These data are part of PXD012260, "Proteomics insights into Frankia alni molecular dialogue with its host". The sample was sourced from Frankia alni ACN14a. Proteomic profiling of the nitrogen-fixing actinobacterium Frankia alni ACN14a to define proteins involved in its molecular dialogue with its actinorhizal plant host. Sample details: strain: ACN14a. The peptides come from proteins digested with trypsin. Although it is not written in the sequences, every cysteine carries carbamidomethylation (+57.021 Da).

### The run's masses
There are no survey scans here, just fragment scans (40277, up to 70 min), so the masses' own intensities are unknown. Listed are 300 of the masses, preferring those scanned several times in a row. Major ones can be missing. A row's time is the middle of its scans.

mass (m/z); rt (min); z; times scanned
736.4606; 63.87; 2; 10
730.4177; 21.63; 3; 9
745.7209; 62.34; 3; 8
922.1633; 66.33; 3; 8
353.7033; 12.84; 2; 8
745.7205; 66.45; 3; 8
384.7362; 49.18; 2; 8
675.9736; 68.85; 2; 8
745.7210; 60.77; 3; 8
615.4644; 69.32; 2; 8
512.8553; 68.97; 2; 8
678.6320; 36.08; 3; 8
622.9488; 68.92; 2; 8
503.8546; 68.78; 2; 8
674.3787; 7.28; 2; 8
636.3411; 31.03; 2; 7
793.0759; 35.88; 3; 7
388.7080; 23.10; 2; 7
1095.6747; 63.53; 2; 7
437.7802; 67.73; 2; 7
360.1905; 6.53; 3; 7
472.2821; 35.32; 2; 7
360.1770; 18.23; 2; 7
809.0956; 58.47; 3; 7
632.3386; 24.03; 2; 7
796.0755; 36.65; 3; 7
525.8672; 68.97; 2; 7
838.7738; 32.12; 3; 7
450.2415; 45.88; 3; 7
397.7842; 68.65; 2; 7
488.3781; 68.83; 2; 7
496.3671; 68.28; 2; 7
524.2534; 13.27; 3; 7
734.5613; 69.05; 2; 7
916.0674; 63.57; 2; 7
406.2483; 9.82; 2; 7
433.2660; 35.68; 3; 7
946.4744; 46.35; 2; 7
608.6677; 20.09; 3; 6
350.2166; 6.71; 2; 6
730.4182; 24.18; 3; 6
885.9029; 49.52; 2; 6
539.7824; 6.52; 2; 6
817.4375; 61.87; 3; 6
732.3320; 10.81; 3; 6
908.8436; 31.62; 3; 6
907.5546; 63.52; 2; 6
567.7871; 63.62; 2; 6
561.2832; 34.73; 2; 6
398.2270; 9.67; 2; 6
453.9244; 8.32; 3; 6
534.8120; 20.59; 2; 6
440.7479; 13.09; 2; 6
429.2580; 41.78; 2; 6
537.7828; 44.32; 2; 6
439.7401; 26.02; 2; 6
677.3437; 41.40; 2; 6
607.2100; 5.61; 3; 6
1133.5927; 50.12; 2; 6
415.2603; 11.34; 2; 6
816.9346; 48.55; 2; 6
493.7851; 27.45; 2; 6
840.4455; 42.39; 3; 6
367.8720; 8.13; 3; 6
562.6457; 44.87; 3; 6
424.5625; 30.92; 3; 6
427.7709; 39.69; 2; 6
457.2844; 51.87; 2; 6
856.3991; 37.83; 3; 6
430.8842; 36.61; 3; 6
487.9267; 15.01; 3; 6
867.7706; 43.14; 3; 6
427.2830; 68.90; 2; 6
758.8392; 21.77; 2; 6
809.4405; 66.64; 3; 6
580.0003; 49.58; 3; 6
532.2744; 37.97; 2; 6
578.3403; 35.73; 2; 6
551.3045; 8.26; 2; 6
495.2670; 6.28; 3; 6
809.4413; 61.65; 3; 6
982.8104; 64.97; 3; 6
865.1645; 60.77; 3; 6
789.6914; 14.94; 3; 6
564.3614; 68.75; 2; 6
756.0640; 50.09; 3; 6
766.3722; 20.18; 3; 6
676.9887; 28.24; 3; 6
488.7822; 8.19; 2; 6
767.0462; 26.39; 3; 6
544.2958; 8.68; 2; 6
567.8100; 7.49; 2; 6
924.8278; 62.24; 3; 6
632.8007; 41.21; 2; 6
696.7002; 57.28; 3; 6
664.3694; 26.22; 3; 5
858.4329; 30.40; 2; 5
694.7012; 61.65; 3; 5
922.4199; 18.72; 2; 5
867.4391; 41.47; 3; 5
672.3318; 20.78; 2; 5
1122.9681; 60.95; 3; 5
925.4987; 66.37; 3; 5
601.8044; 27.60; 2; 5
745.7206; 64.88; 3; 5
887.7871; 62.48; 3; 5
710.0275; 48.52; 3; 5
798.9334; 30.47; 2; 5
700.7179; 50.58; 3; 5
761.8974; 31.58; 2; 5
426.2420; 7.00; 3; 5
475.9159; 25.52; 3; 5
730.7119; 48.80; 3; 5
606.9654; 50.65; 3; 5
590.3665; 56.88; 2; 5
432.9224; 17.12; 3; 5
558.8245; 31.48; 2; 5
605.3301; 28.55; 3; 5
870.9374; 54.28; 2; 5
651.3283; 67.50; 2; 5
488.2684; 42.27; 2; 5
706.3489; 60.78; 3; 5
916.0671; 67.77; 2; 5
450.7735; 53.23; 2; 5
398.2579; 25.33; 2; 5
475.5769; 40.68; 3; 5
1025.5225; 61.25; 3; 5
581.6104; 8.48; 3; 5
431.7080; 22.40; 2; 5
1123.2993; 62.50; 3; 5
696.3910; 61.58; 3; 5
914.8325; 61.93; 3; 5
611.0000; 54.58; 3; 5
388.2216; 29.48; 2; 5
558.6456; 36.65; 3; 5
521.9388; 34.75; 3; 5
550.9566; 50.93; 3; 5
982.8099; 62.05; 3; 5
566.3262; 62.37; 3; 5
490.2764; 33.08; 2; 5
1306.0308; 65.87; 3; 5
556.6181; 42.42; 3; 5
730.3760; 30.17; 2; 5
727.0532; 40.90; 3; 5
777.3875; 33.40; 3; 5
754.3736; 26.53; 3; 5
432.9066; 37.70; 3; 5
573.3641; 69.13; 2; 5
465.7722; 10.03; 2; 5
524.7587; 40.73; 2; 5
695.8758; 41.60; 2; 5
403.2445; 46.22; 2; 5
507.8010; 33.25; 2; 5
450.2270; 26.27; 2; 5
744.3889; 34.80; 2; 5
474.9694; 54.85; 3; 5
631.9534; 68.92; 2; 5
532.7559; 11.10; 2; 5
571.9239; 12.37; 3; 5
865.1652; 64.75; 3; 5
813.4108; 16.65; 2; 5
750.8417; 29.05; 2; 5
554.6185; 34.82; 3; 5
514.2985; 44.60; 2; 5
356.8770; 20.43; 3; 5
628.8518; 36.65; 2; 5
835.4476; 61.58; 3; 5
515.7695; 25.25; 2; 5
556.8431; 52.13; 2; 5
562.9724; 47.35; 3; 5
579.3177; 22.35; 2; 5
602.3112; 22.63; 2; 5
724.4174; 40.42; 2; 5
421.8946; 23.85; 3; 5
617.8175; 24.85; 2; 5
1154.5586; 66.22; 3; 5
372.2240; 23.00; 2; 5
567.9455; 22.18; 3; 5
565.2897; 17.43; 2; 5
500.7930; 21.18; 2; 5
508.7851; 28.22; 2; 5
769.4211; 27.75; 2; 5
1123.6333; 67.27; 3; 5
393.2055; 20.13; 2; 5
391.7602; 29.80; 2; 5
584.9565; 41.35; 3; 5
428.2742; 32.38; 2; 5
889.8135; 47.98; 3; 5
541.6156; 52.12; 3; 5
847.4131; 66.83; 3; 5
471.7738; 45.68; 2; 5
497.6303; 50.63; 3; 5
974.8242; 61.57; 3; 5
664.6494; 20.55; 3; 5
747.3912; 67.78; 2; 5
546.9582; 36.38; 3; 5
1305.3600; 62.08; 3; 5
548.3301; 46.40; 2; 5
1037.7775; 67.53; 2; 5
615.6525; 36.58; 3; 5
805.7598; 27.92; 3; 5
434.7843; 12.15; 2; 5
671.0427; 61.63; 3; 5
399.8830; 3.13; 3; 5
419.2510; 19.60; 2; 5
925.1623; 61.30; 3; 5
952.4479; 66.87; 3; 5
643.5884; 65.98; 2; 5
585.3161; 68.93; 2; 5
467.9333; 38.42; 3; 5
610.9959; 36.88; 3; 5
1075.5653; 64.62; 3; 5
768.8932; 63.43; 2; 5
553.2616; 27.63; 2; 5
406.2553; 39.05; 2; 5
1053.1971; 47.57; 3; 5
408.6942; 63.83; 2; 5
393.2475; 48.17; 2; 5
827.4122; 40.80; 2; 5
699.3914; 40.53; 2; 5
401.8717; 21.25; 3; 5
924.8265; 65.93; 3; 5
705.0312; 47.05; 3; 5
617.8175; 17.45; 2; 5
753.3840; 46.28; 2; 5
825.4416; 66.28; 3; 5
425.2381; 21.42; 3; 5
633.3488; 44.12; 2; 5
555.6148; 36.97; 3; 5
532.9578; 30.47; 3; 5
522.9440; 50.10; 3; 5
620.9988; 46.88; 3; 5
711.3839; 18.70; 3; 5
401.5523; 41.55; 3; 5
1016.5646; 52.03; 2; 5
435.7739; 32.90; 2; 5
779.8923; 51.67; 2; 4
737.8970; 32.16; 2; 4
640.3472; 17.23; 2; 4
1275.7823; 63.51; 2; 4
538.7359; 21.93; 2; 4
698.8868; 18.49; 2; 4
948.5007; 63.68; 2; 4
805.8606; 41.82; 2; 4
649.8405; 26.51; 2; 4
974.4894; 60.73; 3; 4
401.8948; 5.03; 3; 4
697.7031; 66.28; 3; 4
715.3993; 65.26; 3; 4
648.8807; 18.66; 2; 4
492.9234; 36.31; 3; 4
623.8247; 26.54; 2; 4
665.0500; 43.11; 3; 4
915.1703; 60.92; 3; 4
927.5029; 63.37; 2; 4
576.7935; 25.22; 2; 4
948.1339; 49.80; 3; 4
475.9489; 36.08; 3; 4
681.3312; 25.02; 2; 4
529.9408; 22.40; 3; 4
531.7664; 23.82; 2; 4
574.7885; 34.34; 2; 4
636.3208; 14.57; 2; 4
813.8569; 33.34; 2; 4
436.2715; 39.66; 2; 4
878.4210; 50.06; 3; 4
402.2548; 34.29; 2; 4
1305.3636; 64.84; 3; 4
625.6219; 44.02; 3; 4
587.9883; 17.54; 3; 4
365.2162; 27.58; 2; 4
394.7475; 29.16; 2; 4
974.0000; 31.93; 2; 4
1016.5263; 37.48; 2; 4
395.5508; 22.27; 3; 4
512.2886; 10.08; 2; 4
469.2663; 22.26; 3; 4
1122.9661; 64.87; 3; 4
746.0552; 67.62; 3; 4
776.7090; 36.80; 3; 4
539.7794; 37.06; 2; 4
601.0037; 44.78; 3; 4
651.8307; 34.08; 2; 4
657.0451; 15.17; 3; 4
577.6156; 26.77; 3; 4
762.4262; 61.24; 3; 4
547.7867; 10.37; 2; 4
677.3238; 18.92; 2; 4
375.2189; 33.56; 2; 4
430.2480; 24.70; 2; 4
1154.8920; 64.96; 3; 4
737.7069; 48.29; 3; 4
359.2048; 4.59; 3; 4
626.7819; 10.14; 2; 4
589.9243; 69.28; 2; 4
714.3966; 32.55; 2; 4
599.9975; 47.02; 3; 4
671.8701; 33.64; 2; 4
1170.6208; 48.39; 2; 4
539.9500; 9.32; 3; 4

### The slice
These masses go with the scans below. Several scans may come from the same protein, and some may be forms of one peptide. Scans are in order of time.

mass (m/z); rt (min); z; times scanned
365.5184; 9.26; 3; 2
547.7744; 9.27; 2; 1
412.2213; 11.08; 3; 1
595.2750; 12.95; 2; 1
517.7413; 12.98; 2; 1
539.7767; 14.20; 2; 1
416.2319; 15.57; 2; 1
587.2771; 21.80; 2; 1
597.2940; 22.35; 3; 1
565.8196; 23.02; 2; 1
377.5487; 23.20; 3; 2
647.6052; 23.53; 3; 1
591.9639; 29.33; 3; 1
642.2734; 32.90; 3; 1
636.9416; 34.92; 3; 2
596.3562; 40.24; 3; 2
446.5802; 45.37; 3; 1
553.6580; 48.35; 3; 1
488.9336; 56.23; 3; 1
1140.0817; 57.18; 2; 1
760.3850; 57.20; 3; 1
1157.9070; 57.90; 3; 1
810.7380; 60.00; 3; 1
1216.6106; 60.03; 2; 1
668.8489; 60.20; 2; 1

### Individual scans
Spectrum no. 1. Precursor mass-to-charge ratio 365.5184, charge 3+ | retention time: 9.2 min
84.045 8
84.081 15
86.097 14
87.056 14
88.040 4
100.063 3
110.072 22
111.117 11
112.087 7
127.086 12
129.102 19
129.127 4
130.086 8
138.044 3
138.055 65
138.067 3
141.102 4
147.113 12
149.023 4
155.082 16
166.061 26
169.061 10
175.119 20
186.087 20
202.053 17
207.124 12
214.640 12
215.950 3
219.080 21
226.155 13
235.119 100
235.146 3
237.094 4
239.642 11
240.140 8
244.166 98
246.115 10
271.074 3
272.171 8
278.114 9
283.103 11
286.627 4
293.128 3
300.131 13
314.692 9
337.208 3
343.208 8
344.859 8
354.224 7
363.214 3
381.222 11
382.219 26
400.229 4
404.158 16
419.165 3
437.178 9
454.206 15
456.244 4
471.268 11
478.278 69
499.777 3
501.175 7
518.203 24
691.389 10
Candidate: AM[Oxidation]GQNVPHPK [high, 99%]
From: Chaperone protein HtpG (htpG, Q0RIP0)
Matched peaks:
mz,ion
147.113,y1
244.166,y2
381.222,y3
478.278,y4
239.642,y4++
691.389,y6
219.080,b2
404.158,b4
518.203,b5
129.102,y1-H2O
130.086,y1-NH3
226.155,y2-H2O
363.214,y3-H2O
155.082,b2-CH4SO
454.206,b5-CH4SO
501.175,b5-NH3
300.131,internal GQN
84.045,Imm-Q-NH3
84.081,Imm-K-NH3
87.056,Imm-N
110.072,Imm-H

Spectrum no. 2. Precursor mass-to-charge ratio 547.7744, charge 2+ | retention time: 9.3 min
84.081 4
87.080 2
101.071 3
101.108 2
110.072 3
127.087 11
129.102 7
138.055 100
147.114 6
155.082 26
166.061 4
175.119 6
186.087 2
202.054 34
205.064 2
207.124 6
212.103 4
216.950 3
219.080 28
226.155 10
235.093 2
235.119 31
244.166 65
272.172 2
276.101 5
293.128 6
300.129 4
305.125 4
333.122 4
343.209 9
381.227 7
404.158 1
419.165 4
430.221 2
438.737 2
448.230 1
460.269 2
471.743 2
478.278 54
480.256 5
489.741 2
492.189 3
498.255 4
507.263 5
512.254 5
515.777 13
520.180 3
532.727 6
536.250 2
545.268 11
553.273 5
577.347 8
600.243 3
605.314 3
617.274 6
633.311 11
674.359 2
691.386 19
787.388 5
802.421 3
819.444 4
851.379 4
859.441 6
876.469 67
Same neutral mass as scan 1, in a different charge state and at about the same time. Shared peaks include that scan's b2, b4, y1, y2, y3, y4 and y6.
Candidate: AM[Oxidation]GQNVPHPK [high, 99%]
From: Chaperone protein HtpG (htpG, Q0RIP0)
Matched peaks:
mz,ion
147.114,y1
244.166,y2
381.227,y3
478.278,y4
577.347,y5
691.386,y6
819.444,y7
876.469,y8
438.737,y8++
512.254,y9++
219.080,b2
276.101,b3
404.158,b4
617.274,b6
851.379,b8
129.102,y1-H2O
226.155,y2-H2O
460.269,y4-H2O
674.359,y6-NH3
802.421,y7-NH3
859.441,y8-NH3
430.221,y8-NH3++
480.256,y9-CH4SO++
155.082,b2-CH4SO
212.103,b3-CH4SO
553.273,b6-CH4SO
600.243,b6-NH3
787.388,b8-CH4SO
515.777,precursor-CH4SO++
186.087,internal GQ
205.064,internal M[Oxidation]G
207.124,internal PH-CO
235.119,internal PH
300.129,internal GQN
333.122,internal M[Oxidation]GQ
448.230,internal NVPH
84.081,Imm-K-NH3
101.071,Imm-Q
101.108,Imm-K
110.072,Imm-H

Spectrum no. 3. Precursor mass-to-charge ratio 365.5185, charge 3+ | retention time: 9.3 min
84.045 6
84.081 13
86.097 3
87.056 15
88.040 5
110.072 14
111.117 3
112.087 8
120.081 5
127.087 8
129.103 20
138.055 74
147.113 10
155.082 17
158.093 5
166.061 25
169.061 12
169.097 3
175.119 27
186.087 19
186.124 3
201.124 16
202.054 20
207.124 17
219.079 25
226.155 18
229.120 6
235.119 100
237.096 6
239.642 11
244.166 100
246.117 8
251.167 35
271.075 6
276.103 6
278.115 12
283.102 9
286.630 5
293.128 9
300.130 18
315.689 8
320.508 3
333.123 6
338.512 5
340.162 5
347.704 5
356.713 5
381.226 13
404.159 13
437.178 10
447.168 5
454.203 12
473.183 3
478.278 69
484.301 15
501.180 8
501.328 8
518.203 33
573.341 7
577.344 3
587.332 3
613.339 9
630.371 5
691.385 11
The same precursor as scan 1 and at about the same time. Shared peaks include that scan's b4, b5, y1, y2, y3, y4, y4++ and y6.
Candidate: AM[Oxidation]GQNVPHPK [high, 99%]
From: Chaperone protein HtpG (htpG, Q0RIP0)
Matched peaks:
mz,ion
147.113,y1
244.166,y2
381.226,y3
478.278,y4
239.642,y4++
577.344,y5
691.385,y6
219.079,b2
276.103,b3
404.159,b4
518.203,b5
129.103,y1-H2O
226.155,y2-H2O
155.082,b2-CH4SO
340.162,b4-CH4SO
454.203,b5-CH4SO
501.180,b5-NH3
300.130,internal GQN
333.123,internal M[Oxidation]GQ
447.168,internal M[Oxidation]GQN
84.045,Imm-Q-NH3
84.081,Imm-K-NH3
87.056,Imm-N
110.072,Imm-H

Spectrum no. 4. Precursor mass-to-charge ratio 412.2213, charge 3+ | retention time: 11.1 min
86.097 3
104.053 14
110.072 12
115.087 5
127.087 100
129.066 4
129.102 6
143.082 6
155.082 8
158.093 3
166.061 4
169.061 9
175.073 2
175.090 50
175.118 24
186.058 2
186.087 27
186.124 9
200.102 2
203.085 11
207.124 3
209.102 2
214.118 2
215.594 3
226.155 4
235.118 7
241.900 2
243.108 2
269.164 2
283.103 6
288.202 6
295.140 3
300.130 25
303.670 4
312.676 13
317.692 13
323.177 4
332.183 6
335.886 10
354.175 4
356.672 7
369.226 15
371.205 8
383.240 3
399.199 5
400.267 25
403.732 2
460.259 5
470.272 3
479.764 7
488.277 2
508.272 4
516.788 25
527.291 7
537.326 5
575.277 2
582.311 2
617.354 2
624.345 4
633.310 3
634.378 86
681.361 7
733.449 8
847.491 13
Candidate: AMGQNVPHPKR [high, 99%]
From: Chaperone protein HtpG (htpG, Q0RIP0)
Matched peaks:
mz,ion
175.118,y1
400.267,y3
537.326,y4
269.164,y4++
634.378,y5
317.692,y5++
733.449,y6
847.491,y7
488.277,y8++
516.788,y9++
582.311,y10++
203.085,b2
158.093,y1-NH3
383.240,y3-NH3
617.354,y5-NH3
479.764,y8-NH3++
508.272,y9-NH3++
175.090,a2
186.087,internal GQ
186.124,internal NV-CO
207.124,internal PH-CO
214.118,internal NV
226.155,internal PK
235.118,internal PH
243.108,internal QN
300.130,internal GQN
399.199,internal GQNV
104.053,Imm-M
110.072,Imm-H

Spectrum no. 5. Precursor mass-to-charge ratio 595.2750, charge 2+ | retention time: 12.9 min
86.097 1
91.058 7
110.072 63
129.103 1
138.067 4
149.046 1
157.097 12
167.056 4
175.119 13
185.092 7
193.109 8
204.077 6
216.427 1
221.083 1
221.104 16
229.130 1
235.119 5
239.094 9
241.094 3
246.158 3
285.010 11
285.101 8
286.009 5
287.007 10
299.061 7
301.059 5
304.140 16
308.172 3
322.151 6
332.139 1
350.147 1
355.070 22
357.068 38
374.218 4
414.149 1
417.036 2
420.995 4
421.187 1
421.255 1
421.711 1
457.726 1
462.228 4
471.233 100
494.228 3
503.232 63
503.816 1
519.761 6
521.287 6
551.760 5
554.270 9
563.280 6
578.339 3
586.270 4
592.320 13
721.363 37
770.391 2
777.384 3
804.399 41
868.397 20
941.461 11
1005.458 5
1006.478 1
Candidate: SPHM[Oxidation]EAFQAR [high, 99%]
From: Chaperone protein HtpG (htpG, Q0RIP0)
Matched peaks:
mz,ion
175.119,y1
246.158,y2
374.218,y3
521.287,y4
592.320,y5
721.363,y6
868.397,y7
1005.458,y8
503.232,y8++
551.760,y9++
185.092,b2
322.151,b3
229.130,y2-NH3
804.399,y7-CH4SO
941.461,y8-CH4SO
471.233,y8-CH4SO++
494.228,y8-H2O++
519.761,y9-CH4SO++
304.140,b3-H2O
157.097,a2
586.270,precursor-H2O++
235.119,internal PH
285.101,internal HM[Oxidation]
110.072,Imm-H

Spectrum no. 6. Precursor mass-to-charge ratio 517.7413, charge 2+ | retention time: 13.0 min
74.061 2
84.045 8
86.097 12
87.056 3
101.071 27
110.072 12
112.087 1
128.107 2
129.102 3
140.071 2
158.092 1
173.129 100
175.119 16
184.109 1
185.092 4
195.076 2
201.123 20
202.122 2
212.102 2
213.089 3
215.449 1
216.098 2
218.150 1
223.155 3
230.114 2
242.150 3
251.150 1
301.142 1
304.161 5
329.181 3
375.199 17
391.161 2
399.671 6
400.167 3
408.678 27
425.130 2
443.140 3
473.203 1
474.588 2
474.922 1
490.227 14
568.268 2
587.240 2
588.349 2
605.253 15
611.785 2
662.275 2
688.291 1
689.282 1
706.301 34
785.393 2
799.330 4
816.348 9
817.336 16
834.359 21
Candidate: SLQTDDAER [high, 99%]
From: Chaperone protein HtpG (htpG, Q0RIP0)
Matched peaks:
mz,ion
175.119,y1
304.161,y2
375.199,y3
490.227,y4
605.253,y5
706.301,y6
834.359,y7
201.123,b2
329.181,b3
158.092,y1-NH3
473.203,y4-NH3
587.240,y5-H2O
688.291,y6-H2O
816.348,y7-H2O
817.336,y7-NH3
408.678,y7-H2O++
173.129,a2
212.102,internal QT-H2O
230.114,internal QT
242.150,internal LQ
74.061,Imm-T
84.045,Imm-E-H2O
86.097,Imm-L/I
101.071,Imm-Q
112.087,Imm-R-NH3

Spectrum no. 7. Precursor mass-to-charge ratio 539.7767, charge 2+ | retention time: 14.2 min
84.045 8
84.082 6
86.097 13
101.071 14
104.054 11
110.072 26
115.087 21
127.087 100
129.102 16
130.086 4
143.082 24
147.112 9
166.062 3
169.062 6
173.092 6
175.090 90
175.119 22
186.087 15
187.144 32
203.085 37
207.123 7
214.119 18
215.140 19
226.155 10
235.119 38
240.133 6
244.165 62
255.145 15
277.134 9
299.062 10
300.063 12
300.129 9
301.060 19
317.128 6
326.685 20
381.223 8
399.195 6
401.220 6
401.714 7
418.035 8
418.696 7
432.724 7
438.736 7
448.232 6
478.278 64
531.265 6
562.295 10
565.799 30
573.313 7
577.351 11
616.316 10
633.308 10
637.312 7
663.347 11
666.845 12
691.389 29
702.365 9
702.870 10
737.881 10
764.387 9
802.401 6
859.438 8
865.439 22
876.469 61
Relative to scan 1, this peptide measures about 15.99 Da lighter. The peaks in common include that scan's y1, y2, y3, y4 and y6. Moved by the same mass: scan 1's b2 to 203.085.
Candidate: AMGQNVPHPK [high, 99%]
From: Chaperone protein HtpG (htpG, Q0RIP0)
Matched peaks:
mz,ion
147.112,y1
244.165,y2
381.223,y3
478.278,y4
577.351,y5
691.389,y6
876.469,y8
438.736,y8++
203.085,b2
129.102,y1-H2O
130.086,y1-NH3
226.155,y2-H2O
401.714,y7-NH3++
859.438,y8-NH3
175.090,a2
531.265,precursor-NH3++
300.129,internal GQN
317.128,internal MGQ
399.195,internal GQNV
448.232,internal NVPH
84.045,Imm-Q-NH3
84.082,Imm-K-NH3
101.071,Imm-Q
104.054,Imm-M
110.072,Imm-H
Probably mixed in: TLTTTGGTATR, 2+, precursor 540.29. Ions: y1 175.119, b2 215.140, y6 562.295, y7 663.347, y8 764.387, y9 865.439

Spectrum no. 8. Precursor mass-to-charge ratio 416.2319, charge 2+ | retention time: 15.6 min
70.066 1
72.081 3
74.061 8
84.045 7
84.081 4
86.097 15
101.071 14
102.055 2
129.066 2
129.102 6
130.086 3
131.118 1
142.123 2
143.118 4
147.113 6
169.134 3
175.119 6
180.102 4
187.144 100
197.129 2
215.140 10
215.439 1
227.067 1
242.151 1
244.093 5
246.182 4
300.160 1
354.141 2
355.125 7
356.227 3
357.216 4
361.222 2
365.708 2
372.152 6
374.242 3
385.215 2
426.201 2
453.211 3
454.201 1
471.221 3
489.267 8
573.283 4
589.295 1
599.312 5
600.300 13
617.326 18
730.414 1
Candidate: TLQDQVK [high, 99%]
From: Chaperone protein HtpG (htpG, Q0RIP0)
Matched peaks:
mz,ion
147.113,y1
246.182,y2
374.242,y3
489.267,y4
617.326,y5
730.414,y6
365.708,y6++
215.140,b2
129.102,y1-H2O
130.086,y1-NH3
356.227,y3-H2O
357.216,y3-NH3
599.312,y5-H2O
600.300,y5-NH3
300.160,y5-H2O++
197.129,b2-H2O
74.061,a1
187.144,a2
242.151,internal LQ
244.093,internal QD
372.152,internal QDQ
471.221,internal QDQV
72.081,Imm-V
84.045,Imm-Q-NH3
84.081,Imm-K-NH3
86.097,Imm-L/I
101.071,Imm-Q

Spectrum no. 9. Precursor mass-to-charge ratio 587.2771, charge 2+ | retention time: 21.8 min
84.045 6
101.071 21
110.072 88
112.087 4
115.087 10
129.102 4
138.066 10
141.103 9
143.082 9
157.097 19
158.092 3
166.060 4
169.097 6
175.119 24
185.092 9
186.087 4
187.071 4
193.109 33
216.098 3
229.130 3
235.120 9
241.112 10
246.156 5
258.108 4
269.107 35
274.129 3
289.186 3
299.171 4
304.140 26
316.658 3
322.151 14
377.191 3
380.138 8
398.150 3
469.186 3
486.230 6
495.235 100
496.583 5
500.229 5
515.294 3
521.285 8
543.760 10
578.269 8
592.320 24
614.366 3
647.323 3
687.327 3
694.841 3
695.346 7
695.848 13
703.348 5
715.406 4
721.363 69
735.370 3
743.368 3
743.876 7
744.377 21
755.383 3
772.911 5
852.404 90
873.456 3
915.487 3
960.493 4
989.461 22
Against scan 5, the neutral mass is about 16.00 Da lighter. Recurring here: scan 5's b2, b3, y1, y2, y4, y5 and y6. Shifted by that mass, divided by the ion's charge: scan 5's y7 to 852.404, y8 to 989.461, y8++ to 495.235, y9++ to 543.760.
Candidate: SPHMEAFQAR [high, 99%]
From: Chaperone protein HtpG (htpG, Q0RIP0)
Matched peaks:
mz,ion
175.119,y1
246.156,y2
521.285,y4
592.320,y5
721.363,y6
852.404,y7
989.461,y8
495.235,y8++
543.760,y9++
185.092,b2
322.151,b3
158.092,y1-NH3
229.130,y2-NH3
703.348,y6-H2O
486.230,y8-H2O++
304.140,b3-H2O
157.097,a2
578.269,precursor-H2O++
235.120,internal PH
241.112,internal HM-CO
269.107,internal HM
380.138,internal HME-H2O
398.150,internal HME
469.186,internal HMEA
84.045,Imm-E-H2O
101.071,Imm-Q
110.072,Imm-H
112.087,Imm-R-NH3

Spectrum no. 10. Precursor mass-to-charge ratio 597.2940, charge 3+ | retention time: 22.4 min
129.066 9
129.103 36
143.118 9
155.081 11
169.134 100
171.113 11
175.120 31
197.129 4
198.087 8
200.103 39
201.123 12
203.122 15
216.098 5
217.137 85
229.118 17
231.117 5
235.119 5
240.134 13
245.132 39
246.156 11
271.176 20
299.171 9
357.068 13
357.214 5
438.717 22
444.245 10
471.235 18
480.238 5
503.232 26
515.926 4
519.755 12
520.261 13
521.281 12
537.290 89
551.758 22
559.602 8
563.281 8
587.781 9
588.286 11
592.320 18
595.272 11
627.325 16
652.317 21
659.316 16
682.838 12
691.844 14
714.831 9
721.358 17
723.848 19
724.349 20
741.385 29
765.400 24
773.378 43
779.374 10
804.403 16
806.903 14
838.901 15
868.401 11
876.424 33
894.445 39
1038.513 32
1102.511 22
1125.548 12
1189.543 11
Relative to scan 5, this peptide measures about 600.32 Da heavier. Shared peaks include scan 5's y1, y2, y4, y5, y6, y7, y8++ and y9++.
Candidate: LMVEKSPHM[Oxidation]EAFQAR [high, 99%]
From: Chaperone protein HtpG (htpG, Q0RIP0)
Matched peaks:
mz,ion
175.120,y1
246.156,y2
521.281,y4
592.320,y5
721.358,y6
868.401,y7
503.232,y8++
1102.511,y9
551.758,y9++
1189.543,y10
595.272,y10++
659.316,y11++
723.848,y12++
773.378,y13++
838.901,y14++
559.602,y14+++
245.132,b2
804.403,y7-CH4SO
471.235,y8-CH4SO++
1038.513,y9-CH4SO
1125.548,y10-CH4SO
627.325,y11-CH4SO++
691.844,y12-CH4SO++
714.831,y12-H2O++
806.903,y14-CH4SO++
217.137,a2
357.214,internal VEK
444.245,internal VEKS
724.349,y12++ isotope

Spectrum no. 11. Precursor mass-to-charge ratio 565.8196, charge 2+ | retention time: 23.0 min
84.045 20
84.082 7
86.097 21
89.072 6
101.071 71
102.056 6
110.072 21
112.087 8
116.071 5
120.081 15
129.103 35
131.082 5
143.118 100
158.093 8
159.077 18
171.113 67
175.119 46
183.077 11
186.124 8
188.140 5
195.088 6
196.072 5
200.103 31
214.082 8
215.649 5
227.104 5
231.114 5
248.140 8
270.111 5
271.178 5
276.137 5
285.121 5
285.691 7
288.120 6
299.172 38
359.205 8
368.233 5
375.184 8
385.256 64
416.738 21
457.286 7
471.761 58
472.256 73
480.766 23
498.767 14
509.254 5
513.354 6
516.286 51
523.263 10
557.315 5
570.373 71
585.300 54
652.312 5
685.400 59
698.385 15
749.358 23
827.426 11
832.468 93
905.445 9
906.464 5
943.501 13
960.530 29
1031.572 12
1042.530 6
Candidate: VAQFDGKPLR [high, 99%]
From: Chaperone protein HtpG (htpG, Q0RIP0)
Matched peaks:
mz,ion
175.119,y1
385.256,y3
513.354,y4
570.373,y5
285.691,y5++
685.400,y6
832.468,y7
416.738,y7++
960.530,y8
480.766,y8++
1031.572,y9
516.286,y9++
171.113,b2
299.172,b3
158.093,y1-NH3
368.233,y3-NH3
943.501,y8-NH3
471.761,y8-H2O++
472.256,y8-NH3++
143.118,a2
271.178,a3
186.124,internal GK
200.103,internal AQ
84.045,Imm-Q-NH3
84.082,Imm-K-NH3
86.097,Imm-L/I
101.071,Imm-Q
112.087,Imm-R-NH3
120.081,Imm-F

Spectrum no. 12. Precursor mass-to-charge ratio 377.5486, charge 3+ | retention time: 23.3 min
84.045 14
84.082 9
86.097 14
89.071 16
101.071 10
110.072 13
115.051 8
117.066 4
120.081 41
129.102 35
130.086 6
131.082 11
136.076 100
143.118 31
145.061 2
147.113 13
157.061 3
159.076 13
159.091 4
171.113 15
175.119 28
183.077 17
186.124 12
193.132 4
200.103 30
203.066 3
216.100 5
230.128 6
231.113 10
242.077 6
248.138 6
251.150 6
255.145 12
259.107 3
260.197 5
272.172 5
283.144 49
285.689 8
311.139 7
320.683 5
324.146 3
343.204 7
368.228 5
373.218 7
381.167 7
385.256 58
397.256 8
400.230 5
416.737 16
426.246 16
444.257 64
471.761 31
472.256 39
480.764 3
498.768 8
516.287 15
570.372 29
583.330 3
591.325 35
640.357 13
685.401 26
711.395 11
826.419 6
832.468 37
Same neutral mass as scan 11, in a different charge state and at about the same time. Recurring here: scan 11's y3, y5, y5++, y6, y7, y7++, y8++ and y9++.
Candidate: VAQFDGKPLR [high, 99%]
From: Chaperone protein HtpG (htpG, Q0RIP0)
Matched peaks:
mz,ion
175.119,y1
385.256,y3
193.132,y3++
570.372,y5
285.689,y5++
685.401,y6
343.204,y6++
832.468,y7
416.737,y7++
480.764,y8++
516.287,y9++
171.113,b2
368.228,y3-NH3
471.761,y8-H2O++
472.256,y8-NH3++
826.419,b8-NH3
143.118,a2
84.045,Imm-Q-NH3
84.082,Imm-K-NH3
86.097,Imm-L/I
101.071,Imm-Q
120.081,Imm-F

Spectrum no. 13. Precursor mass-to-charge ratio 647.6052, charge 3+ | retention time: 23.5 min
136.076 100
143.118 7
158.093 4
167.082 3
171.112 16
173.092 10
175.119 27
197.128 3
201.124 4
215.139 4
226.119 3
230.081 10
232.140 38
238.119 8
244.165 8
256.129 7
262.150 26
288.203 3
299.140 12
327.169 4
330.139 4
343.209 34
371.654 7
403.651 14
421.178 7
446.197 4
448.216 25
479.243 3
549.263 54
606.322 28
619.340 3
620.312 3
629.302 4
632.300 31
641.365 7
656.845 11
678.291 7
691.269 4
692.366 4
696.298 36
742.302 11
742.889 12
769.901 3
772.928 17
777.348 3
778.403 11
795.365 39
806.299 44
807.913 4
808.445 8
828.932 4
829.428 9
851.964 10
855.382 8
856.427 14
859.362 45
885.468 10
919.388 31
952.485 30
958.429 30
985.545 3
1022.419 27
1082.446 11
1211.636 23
Candidate: M[Oxidation]KDGQDDIYYM[Oxidation]TGESR [high, 99%]
From: Chaperone protein HtpG (htpG, Q0RIP0)
Matched peaks:
mz,ion
175.119,y1
262.150,y2
448.216,y4
549.263,y5
696.298,y6
859.362,y7
1022.419,y8
691.269,b6
806.299,b7
403.651,b7++
919.388,b8
1082.446,b9
158.093,y1-NH3
632.300,y6-CH4SO
678.291,y6-H2O
795.365,y7-CH4SO
421.178,y7-H2O++
958.429,y8-CH4SO
327.169,b3-CH4SO
742.302,b7-CH4SO
855.382,b8-CH4SO
136.076,Imm-Y

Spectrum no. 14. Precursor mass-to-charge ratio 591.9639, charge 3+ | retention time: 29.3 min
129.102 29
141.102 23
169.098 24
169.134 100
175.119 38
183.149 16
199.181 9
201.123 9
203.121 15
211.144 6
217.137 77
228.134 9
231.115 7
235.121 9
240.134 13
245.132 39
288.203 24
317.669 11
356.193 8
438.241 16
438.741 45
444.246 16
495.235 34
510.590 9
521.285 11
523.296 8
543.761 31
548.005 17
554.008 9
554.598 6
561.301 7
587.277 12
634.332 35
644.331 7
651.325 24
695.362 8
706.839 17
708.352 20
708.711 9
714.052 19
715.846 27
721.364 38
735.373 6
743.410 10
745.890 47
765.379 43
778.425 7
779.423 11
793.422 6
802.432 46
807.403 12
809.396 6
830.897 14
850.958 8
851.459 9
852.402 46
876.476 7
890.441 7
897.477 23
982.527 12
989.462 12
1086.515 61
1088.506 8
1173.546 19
Against scan 10, the neutral mass is about 15.99 Da lighter. The peaks in common include that scan's b2, y1, y4 and y6. Moved by the same mass, divided by the ion's charge: that scan's y7 to 852.402, y8++ to 495.235, y9 to 1086.515, y9++ to 543.761, y10 to 1173.546.
Candidate: LMVEKSPHMEAFQAR [high, 99%]
From: Chaperone protein HtpG (htpG, Q0RIP0)
Matched peaks:
mz,ion
175.119,y1
521.285,y4
721.364,y6
852.402,y7
989.462,y8
495.235,y8++
1086.515,y9
543.761,y9++
1173.546,y10
587.277,y10++
651.325,y11++
715.846,y12++
765.379,y13++
510.590,y13+++
830.897,y14++
245.132,b2
706.839,y12-H2O++
217.137,a2
203.121,internal MV-CO
231.115,internal MV
235.121,internal PH
444.246,internal VEKS

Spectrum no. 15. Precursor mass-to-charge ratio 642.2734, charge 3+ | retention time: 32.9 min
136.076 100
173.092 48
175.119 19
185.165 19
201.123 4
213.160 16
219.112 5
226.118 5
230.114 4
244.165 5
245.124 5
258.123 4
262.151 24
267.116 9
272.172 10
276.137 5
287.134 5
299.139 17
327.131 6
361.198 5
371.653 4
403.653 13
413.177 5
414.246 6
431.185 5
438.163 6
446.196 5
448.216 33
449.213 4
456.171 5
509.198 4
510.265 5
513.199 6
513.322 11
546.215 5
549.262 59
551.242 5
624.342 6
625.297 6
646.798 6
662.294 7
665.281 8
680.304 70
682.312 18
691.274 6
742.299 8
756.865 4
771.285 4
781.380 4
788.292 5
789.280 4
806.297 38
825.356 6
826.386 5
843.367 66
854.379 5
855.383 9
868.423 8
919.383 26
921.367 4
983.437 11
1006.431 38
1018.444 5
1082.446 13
Compared with scan 13, this peptide measures about 16.00 Da lighter. Shared peaks include scan 13's b7, b7++, b8, b9, y1, y2, y4 and y5. Shifted by that mass: scan 13's y6 to 680.304, y7 to 843.367, y8 to 1006.431.
Candidate: M[Oxidation]KDGQDDIYYMTGESR [high, 99%]
From: Chaperone protein HtpG (htpG, Q0RIP0)
Matched peaks:
mz,ion
175.119,y1
262.151,y2
448.216,y4
549.262,y5
680.304,y6
843.367,y7
1006.431,y8
276.137,b2
691.274,b6
806.297,b7
403.653,b7++
919.383,b8
1082.446,b9
245.124,y2-NH3
431.185,y4-NH3
662.294,y6-H2O
413.177,y7-H2O++
742.299,b7-CH4SO
788.292,b7-H2O
855.383,b8-CH4SO
1018.444,b9-CH4SO
299.139,internal YY-CO
327.131,internal YY
136.076,Imm-Y

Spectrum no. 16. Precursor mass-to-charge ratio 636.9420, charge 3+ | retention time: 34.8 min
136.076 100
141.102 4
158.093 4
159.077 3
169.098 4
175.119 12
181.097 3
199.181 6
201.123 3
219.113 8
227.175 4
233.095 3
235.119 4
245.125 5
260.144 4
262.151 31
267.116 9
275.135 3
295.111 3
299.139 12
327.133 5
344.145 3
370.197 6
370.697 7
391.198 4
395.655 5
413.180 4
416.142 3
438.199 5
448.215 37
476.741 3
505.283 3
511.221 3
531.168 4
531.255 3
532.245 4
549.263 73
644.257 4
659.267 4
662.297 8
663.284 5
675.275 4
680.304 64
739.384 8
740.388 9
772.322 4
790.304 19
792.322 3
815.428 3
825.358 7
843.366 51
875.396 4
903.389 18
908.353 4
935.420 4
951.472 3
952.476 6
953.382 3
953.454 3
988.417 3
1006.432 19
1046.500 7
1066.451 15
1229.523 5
Relative to scan 15, this peptide measures about 15.99 Da lighter. Recurring here: scan 15's y1, y2, y4, y5, y6, y7 and y8. Shifted by that mass, divided by the ion's charge: that scan's b2 to 260.144, b6 to 675.275, b7 to 790.304, b7++ to 395.655, b8 to 903.389.
Candidate: MKDGQDDIYYMTGESR [high, 99%]
From: Chaperone protein HtpG (htpG, Q0RIP0)
Matched peaks:
mz,ion
175.119,y1
262.151,y2
391.198,y3
448.215,y4
549.263,y5
275.135,y5++
680.304,y6
843.366,y7
1006.432,y8
260.144,b2
675.275,b6
790.304,b7
395.655,b7++
903.389,b8
1066.451,b9
1229.523,b10
158.093,y1-NH3
245.125,y2-NH3
531.255,y5-H2O
662.297,y6-H2O
825.358,y7-H2O
413.180,y7-H2O++
988.417,y8-H2O
875.396,a8
159.077,internal TG
233.095,internal MT
267.116,internal YM-CO
295.111,internal YM
299.139,internal YY-CO
327.133,internal YY
344.145,internal DDI
416.142,internal DGQD
136.076,Imm-Y

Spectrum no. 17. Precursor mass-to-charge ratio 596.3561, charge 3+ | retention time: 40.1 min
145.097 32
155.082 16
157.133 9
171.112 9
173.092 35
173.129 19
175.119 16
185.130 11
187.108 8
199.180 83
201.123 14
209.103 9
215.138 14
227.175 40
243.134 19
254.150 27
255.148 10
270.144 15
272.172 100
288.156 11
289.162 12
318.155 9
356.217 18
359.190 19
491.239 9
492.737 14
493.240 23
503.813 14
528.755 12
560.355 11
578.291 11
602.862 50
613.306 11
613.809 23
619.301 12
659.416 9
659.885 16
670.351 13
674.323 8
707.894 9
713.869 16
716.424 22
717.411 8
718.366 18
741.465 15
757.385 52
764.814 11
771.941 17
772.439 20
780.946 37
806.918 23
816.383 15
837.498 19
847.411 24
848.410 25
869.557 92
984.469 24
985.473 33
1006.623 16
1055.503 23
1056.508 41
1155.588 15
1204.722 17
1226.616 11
Candidate: ILELNPTHPLVSGLRK [high, 99%]
From: Chaperone protein HtpG (htpG, Q0RIP0)
Matched peaks:
mz,ion
560.355,y5
659.416,y6
869.557,y8
1006.623,y9
503.813,y9++
1204.722,y11
602.862,y11++
659.885,y12++
716.424,y13++
780.946,y14++
837.498,y15++
227.175,b2
356.217,b3
771.941,y14-H2O++
772.439,y14-NH3++
199.180,a2
Probably mixed in: ATVSSIAVAHEVQAMGGR, 3+, precursor 595.31. Ions: b2 173.092, y1 175.119, y3 289.162, b4 359.190, y5 491.239, y6 619.301, y7 718.366, y8 847.411, y9 984.469, y10 1055.503

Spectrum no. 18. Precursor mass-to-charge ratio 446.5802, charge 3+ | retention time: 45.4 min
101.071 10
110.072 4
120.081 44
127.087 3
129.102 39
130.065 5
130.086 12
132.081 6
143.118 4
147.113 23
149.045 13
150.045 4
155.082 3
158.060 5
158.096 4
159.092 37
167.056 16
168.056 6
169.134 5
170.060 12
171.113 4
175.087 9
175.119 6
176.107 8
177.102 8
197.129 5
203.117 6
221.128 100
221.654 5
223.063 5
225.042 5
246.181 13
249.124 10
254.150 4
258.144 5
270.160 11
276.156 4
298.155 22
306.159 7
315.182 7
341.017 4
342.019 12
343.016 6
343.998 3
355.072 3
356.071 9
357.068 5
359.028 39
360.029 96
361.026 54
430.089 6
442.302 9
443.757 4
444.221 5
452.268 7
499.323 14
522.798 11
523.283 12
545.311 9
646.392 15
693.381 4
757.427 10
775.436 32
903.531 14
Candidate: TFWKEFGPVVK [high, 99%]
From: Chaperone protein HtpG (htpG, Q0RIP0)
Matched peaks:
mz,ion
147.113,y1
246.181,y2
442.302,y4
221.654,y4++
499.323,y5
646.392,y6
775.436,y7
903.531,y8
452.268,y8++
545.311,y9++
249.124,b2
129.102,y1-H2O
130.086,y1-NH3
757.427,y7-H2O
443.757,y8-NH3++
221.128,a2
127.087,internal GP-CO
155.082,internal GP
169.134,internal PV-CO
197.129,internal PV
254.150,internal GPV
258.144,internal KE
315.182,internal WK
444.221,internal WKE
120.081,Imm-F
159.092,Imm-W

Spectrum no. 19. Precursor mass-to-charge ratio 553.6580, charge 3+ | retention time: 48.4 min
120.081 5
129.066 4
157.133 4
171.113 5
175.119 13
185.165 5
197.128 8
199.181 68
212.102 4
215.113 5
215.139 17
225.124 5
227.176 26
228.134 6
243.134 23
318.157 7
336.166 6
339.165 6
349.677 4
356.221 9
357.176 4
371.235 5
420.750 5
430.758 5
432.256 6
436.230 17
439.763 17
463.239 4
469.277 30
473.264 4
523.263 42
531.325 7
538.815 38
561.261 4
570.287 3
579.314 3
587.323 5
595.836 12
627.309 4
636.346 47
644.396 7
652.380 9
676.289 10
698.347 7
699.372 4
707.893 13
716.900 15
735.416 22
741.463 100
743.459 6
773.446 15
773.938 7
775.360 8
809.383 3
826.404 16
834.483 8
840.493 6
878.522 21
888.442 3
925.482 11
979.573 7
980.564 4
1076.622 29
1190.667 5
Compared with scan 17, the neutral mass is about 128.09 Da lighter. Recurring here: scan 17's b2 and b3. Shifted by that mass, divided by the ion's charge: scan 17's y5 to 432.256 (y4 here), y6 to 531.325 (y5 here), y8 to 741.463 (y7 here), y9 to 878.522 (y8 here), y9++ to 439.763 (y8++ here).
Candidate: ILELNPTHPLVSGLR [high, 99%]
From: Chaperone protein HtpG (htpG, Q0RIP0)
Matched peaks:
mz,ion
175.119,y1
432.256,y4
531.325,y5
741.463,y7
371.235,y7++
878.522,y8
439.763,y8++
979.573,y9
1076.622,y10
538.815,y10++
1190.667,y11
595.836,y11++
652.380,y12++
716.900,y13++
773.446,y14++
227.176,b2
356.221,b3
430.758,y8-H2O++
587.323,y11-NH3++
707.893,y13-H2O++
199.181,a2
171.113,internal GL
212.102,internal NP
215.139,internal LE-CO
225.124,internal LE-H2O
228.134,internal LN
243.134,internal LE
318.157,internal PTH-H2O
336.166,internal PTH
339.165,internal ELN-H2O
357.176,internal ELN

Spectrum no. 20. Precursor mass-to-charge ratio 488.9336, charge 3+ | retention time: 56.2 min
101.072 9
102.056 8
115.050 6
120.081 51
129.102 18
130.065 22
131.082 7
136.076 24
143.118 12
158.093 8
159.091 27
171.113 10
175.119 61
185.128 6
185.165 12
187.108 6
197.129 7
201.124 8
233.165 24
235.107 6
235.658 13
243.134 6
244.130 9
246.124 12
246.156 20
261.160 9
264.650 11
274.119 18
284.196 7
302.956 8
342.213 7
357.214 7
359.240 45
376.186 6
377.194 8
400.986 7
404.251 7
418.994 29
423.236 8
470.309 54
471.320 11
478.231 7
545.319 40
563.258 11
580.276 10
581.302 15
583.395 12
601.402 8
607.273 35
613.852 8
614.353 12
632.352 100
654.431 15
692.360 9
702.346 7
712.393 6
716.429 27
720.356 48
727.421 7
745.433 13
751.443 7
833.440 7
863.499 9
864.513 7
Candidate: KDYAELLSWLAR [high, 99%]
From: Chaperone protein HtpG (htpG, Q0RIP0)
Matched peaks:
mz,ion
175.119,y1
246.156,y2
359.240,y3
545.319,y4
632.352,y5
745.433,y6
244.130,b2
478.231,b4
607.273,b5
720.356,b6
833.440,b7
158.093,y1-NH3
342.213,y3-NH3
264.650,y4-NH3++
727.421,y6-H2O
702.346,b6-H2O
692.360,a6
185.128,internal LA
201.124,internal LS
235.107,internal YA
243.134,internal EL
246.124,internal SW-CO
274.119,internal SW
102.056,Imm-E
136.076,Imm-Y
159.091,Imm-W
Probably mixed in: VALLEADVALPVVR, 3+, precursor 488.96. Ions: b2 171.113, b3 284.196, y4 470.309, y5 583.395, y6 654.431, b7 712.393

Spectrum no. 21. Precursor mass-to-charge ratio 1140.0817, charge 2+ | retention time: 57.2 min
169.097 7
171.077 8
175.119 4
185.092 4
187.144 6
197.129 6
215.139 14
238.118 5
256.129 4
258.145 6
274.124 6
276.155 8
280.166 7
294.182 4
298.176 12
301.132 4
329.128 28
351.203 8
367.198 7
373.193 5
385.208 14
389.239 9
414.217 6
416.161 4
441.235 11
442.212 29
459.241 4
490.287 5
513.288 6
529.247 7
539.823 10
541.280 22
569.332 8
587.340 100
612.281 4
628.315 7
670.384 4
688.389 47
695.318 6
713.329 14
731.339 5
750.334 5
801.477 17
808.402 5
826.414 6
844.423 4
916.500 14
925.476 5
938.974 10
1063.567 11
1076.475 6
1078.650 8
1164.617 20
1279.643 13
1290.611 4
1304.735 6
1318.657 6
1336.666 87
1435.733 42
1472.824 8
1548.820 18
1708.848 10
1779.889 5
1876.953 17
Candidate: LTTSPACLVGDTFDITPTLEK [high, 99%]
From: Chaperone protein HtpG (htpG, Q0RIP0)
Matched peaks:
mz,ion
276.155,y2
389.239,y3
490.287,y4
587.340,y5
688.389,y6
801.477,y7
916.500,y8
1063.567,y9
1164.617,y10
1279.643,y11
1336.666,y12
1435.733,y13
1548.820,y14
1708.848,y15
1779.889,y16
1876.953,y17
938.974,y17++
215.139,b2
731.339,b7
844.423,b8
258.145,y2-H2O
569.332,y5-H2O
670.384,y6-H2O
1318.657,y12-H2O
197.129,b2-H2O
298.176,b3-H2O
385.208,b4-H2O
713.329,b7-H2O
826.414,b8-H2O
925.476,b9-H2O
187.144,a2
169.097,internal PA
185.092,internal SP
238.118,internal SPA-H2O
256.129,internal SPA
274.124,internal CL
329.128,internal PAC
373.193,internal CLV
416.161,internal SPAC
441.235,internal PTLE
442.212,internal PACL
541.280,internal PACLV

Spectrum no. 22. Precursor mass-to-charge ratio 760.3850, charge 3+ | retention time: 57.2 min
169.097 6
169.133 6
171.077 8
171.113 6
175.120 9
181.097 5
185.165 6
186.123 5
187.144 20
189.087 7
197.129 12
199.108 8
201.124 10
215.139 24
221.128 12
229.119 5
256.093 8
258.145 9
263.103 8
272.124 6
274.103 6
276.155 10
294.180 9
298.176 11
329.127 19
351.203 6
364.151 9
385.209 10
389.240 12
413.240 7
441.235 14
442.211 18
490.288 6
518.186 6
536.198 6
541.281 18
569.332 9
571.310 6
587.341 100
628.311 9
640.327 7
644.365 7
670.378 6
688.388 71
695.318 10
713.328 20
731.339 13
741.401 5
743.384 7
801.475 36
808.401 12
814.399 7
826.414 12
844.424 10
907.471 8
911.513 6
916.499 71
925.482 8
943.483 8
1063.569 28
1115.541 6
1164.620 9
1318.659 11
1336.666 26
The same neutral mass as scan 21, at another charge and at about the same time. Shared peaks include scan 21's y4, y5, y6, y7, y8, y9, y10 and y12.
Candidate: LTTSPACLVGDTFDITPTLEK [high, 99%]
From: Chaperone protein HtpG (htpG, Q0RIP0)
Matched peaks:
mz,ion
276.155,y2
389.240,y3
490.288,y4
587.341,y5
688.388,y6
801.475,y7
916.499,y8
1063.569,y9
1164.620,y10
640.327,y11++
1336.666,y12
215.139,b2
571.310,b6
731.339,b7
844.424,b8
1115.541,b11
258.145,y2-H2O
569.332,y5-H2O
670.378,y6-H2O
1318.659,y12-H2O
197.129,b2-H2O
298.176,b3-H2O
385.209,b4-H2O
713.328,b7-H2O
826.414,b8-H2O
925.482,b9-H2O
187.144,a2
169.097,internal PA
171.077,internal TS-H2O
171.113,internal TP-CO
181.097,internal TP-H2O
189.087,internal TS
199.108,internal TP
201.124,internal DI-CO
229.119,internal DI
256.093,internal GDT-H2O
263.103,internal FD
272.124,internal VGD
274.103,internal GDT
329.127,internal PAC
364.151,internal DTF
413.240,internal ITPT
441.235,internal PTLE
442.211,internal PACL
541.281,internal PACLV

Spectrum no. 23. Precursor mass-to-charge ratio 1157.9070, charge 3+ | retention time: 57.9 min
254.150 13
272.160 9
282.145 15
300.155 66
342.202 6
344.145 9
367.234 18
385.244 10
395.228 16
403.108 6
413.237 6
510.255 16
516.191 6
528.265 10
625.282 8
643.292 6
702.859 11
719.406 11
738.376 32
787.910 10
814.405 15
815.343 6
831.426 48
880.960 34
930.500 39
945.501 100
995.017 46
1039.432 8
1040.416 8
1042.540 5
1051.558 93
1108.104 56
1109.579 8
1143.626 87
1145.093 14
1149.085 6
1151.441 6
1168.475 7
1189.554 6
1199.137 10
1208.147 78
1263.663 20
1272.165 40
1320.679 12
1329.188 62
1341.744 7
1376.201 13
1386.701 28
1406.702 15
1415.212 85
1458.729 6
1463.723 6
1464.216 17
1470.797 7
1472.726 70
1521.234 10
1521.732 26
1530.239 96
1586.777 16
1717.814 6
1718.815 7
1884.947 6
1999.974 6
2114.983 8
Candidate: EGLLDDGDNQEAILEVVSVASTRDPEQTTTLR [high, 99%]
From: Chaperone protein HtpG (htpG, Q0RIP0)
Matched peaks:
mz,ion
719.406,y6
945.501,y8
702.859,y12++
738.376,y13++
787.910,y14++
831.426,y15++
880.960,y16++
930.500,y17++
995.017,y18++
1051.558,y19++
1108.104,y20++
1143.626,y21++
1208.147,y22++
1272.165,y23++
1329.188,y24++
1386.701,y25++
1415.212,y26++
1472.726,y27++
1530.239,y28++
1586.777,y29++
300.155,b3
413.237,b4
528.265,b5
643.292,b6
815.343,b8
1458.729,y13-NH3
1042.540,y19-H2O++
1199.137,y22-H2O++
1263.663,y23-NH3++
1320.679,y24-NH3++
1406.702,y26-NH3++
1463.723,y27-H2O++
1464.216,y27-NH3++
1521.234,y28-H2O++
1521.732,y28-NH3++
282.145,b3-H2O
395.228,b4-H2O
510.255,b5-H2O
625.282,b6-H2O
1039.432,b10-H2O
1040.416,b10-NH3
1168.475,b11-H2O
272.160,a3
385.244,a4
342.202,internal LLD
344.145,internal LDD
403.108,internal DDGD

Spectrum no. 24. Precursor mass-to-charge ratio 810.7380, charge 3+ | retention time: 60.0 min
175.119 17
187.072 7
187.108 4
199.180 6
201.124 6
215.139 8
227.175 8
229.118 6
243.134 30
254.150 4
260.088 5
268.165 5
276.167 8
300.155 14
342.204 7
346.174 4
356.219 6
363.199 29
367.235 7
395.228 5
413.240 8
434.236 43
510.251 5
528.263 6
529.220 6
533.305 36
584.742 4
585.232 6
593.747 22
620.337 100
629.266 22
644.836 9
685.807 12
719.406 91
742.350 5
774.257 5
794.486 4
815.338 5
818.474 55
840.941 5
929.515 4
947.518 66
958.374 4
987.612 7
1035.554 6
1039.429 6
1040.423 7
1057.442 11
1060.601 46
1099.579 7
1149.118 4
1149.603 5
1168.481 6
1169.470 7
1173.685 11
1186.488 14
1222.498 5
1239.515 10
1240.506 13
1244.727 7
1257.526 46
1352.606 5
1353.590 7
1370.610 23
Compared with scan 23, this peptide measures about 1041.51 Da lighter. The peaks in common include scan 23's b3, b4, b5 and b8.
Candidate: EGLLDDGDNQEAILEVVSVASTR [high, 99%]
From: Chaperone protein HtpG (htpG, Q0RIP0)
Matched peaks:
mz,ion
175.119,y1
276.167,y2
363.199,y3
434.236,y4
533.305,y5
620.337,y6
719.406,y7
818.474,y8
947.518,y9
1060.601,y10
1173.685,y11
1244.727,y12
187.072,b2
300.155,b3
413.240,b4
528.263,b5
815.338,b8
1057.442,b10
1186.488,b11
1257.526,b12
1370.610,b13
346.174,y3-NH3
395.228,b4-H2O
510.251,b5-H2O
1039.429,b10-H2O
1040.423,b10-NH3
1168.481,b11-H2O
1169.470,b11-NH3
1239.515,b12-H2O
1240.506,b12-NH3
1352.606,b13-H2O
1353.590,b13-NH3
187.108,internal VS
199.180,internal LL-CO
201.124,internal LD-CO
215.139,internal LE-CO
227.175,internal LL
229.118,internal LD
243.134,internal LE
342.204,internal LLD
356.219,internal ILE

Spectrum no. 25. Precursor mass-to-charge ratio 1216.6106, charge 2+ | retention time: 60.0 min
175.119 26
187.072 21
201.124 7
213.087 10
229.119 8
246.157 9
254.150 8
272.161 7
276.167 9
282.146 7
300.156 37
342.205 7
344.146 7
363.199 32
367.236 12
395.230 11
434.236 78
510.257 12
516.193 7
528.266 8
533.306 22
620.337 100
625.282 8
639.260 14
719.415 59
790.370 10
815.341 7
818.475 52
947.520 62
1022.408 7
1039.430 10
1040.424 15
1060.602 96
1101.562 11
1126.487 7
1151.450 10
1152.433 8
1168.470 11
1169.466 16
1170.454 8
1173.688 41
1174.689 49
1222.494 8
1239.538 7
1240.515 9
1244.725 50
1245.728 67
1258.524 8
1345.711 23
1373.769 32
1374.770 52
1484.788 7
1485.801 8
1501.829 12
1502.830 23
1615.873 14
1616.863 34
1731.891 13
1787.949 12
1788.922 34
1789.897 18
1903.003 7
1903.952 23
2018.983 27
Candidate: EGLLDDGDN[Deamidated]QEAILEVVSVASTR selected as M+1 [medium, 70%] / EGLLDDGDNQ[Deamidated]EAILEVVSVASTR selected as M+1 [very low, 10%] / EGLLDDGDNQEAILEVVSVASTR selected as M+2 [very low, 10%]
From: Chaperone protein HtpG (htpG, Q0RIP0)
Matched peaks for the first candidate:
mz,ion
175.119,y1
276.167,y2
363.199,y3
434.236,y4
533.306,y5
620.337,y6
719.415,y7
818.475,y8
947.520,y9
1060.602,y10
1173.688,y11
1244.725,y12
1373.769,y13
1501.829,y14
1616.863,y15
1731.891,y16
187.072,b2
300.156,b3
528.266,b5
815.341,b8
1258.524,b12
1484.788,y14-NH3
282.146,b3-H2O
395.230,b4-H2O
510.257,b5-H2O
625.282,b6-H2O
1040.424,b10-H2O
1169.466,b11-H2O
1170.454,b11-NH3
272.161,a3
201.124,internal LD-CO
229.119,internal LD
342.205,internal LLD
344.146,internal LDD
1174.689,y11 isotope
1245.728,y12 isotope
1374.770,y13 isotope
1485.801,y14-NH3 isotope
1502.830,y14 isotope

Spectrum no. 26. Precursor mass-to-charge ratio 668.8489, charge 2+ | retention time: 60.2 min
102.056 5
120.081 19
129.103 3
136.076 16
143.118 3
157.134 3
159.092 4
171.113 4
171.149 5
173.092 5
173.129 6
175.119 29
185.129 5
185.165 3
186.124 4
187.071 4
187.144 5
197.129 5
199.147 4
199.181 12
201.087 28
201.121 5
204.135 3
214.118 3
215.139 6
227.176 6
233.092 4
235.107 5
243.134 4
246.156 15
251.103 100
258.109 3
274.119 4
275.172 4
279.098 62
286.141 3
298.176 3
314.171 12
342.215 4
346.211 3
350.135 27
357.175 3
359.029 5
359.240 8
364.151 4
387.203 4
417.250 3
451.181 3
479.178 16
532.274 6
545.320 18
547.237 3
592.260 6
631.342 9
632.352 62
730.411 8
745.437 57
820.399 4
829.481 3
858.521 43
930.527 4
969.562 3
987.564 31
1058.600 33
Relative to scan 20, the neutral mass is about 128.10 Da lighter. Recurring here: scan 20's y1, y2, y3, y4, y5 and y6. Moved by the same mass: scan 20's b4 to 350.135 (b3 here), b5 to 479.178 (b4 here), b6 to 592.260 (b5 here).
Candidate: DYAELLSWLAR [high, 99%]
From: Chaperone protein HtpG (htpG, Q0RIP0)
Matched peaks:
mz,ion
175.119,y1
246.156,y2
359.240,y3
545.320,y4
632.352,y5
745.437,y6
858.521,y7
987.564,y8
1058.600,y9
279.098,b2
350.135,b3
479.178,b4
592.260,b5
342.215,y3-NH3
969.562,y8-H2O
251.103,a2
451.181,a4
157.134,internal LA-CO
173.092,internal AE-CO
185.129,internal LA
199.181,internal LL-CO
201.087,internal AE
215.139,internal EL-CO
227.176,internal LL
235.107,internal YA
243.134,internal EL
274.119,internal SW
314.171,internal AEL
364.151,internal YAE
387.203,internal LSW
102.056,Imm-E
136.076,Imm-Y
159.092,Imm-W

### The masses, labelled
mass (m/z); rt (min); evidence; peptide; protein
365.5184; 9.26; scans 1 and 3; AM[Oxidation]GQNVPHPK; htpG
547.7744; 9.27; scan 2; AM[Oxidation]GQNVPHPK; htpG
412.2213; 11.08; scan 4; AMGQNVPHPKR; htpG
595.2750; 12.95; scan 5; SPHM[Oxidation]EAFQAR; htpG
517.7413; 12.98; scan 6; SLQTDDAER; htpG
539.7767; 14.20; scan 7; AMGQNVPHPK; htpG
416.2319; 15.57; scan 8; TLQDQVK; htpG
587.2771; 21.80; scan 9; SPHMEAFQAR; htpG
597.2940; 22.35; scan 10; LMVEKSPHM[Oxidation]EAFQAR; htpG
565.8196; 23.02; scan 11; VAQFDGKPLR; htpG
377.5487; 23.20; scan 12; VAQFDGKPLR; htpG
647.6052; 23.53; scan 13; M[Oxidation]KDGQDDIYYM[Oxidation]TGESR; htpG
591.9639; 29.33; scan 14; LMVEKSPHMEAFQAR; htpG
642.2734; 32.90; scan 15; M[Oxidation]KDGQDDIYYMTGESR; htpG
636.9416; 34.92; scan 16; MKDGQDDIYYMTGESR; htpG
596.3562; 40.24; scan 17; ILELNPTHPLVSGLRK; htpG
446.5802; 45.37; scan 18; TFWKEFGPVVK; htpG
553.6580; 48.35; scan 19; ILELNPTHPLVSGLR; htpG
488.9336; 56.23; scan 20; KDYAELLSWLAR; htpG
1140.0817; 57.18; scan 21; LTTSPACLVGDTFDITPTLEK; htpG
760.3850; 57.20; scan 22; LTTSPACLVGDTFDITPTLEK; htpG
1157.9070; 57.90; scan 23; EGLLDDGDNQEAILEVVSVASTRDPEQTTTLR; htpG
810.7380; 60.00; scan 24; EGLLDDGDNQEAILEVVSVASTR; htpG
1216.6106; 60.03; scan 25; EGLLDDGDN[Deamidated]QEAILEVVSVASTR selected as M+1 (uncertain); htpG
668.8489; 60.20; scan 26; DYAELLSWLAR; htpG

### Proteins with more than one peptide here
- Scans 1, 2, 3, 4, 5, 6, 7, 8, 9, 10, 11, 12, 13, 14, 15, 16, 17, 18, 19, 20, 21, 22, 23, 24, 25 and 26: 16 peptides of Chaperone protein HtpG (htpG, Q0RIP0). These scans cover residues 378-386, 389-431, 437-467, 486-495, 522-540, 548-568 and 572-598 of its 647 residues.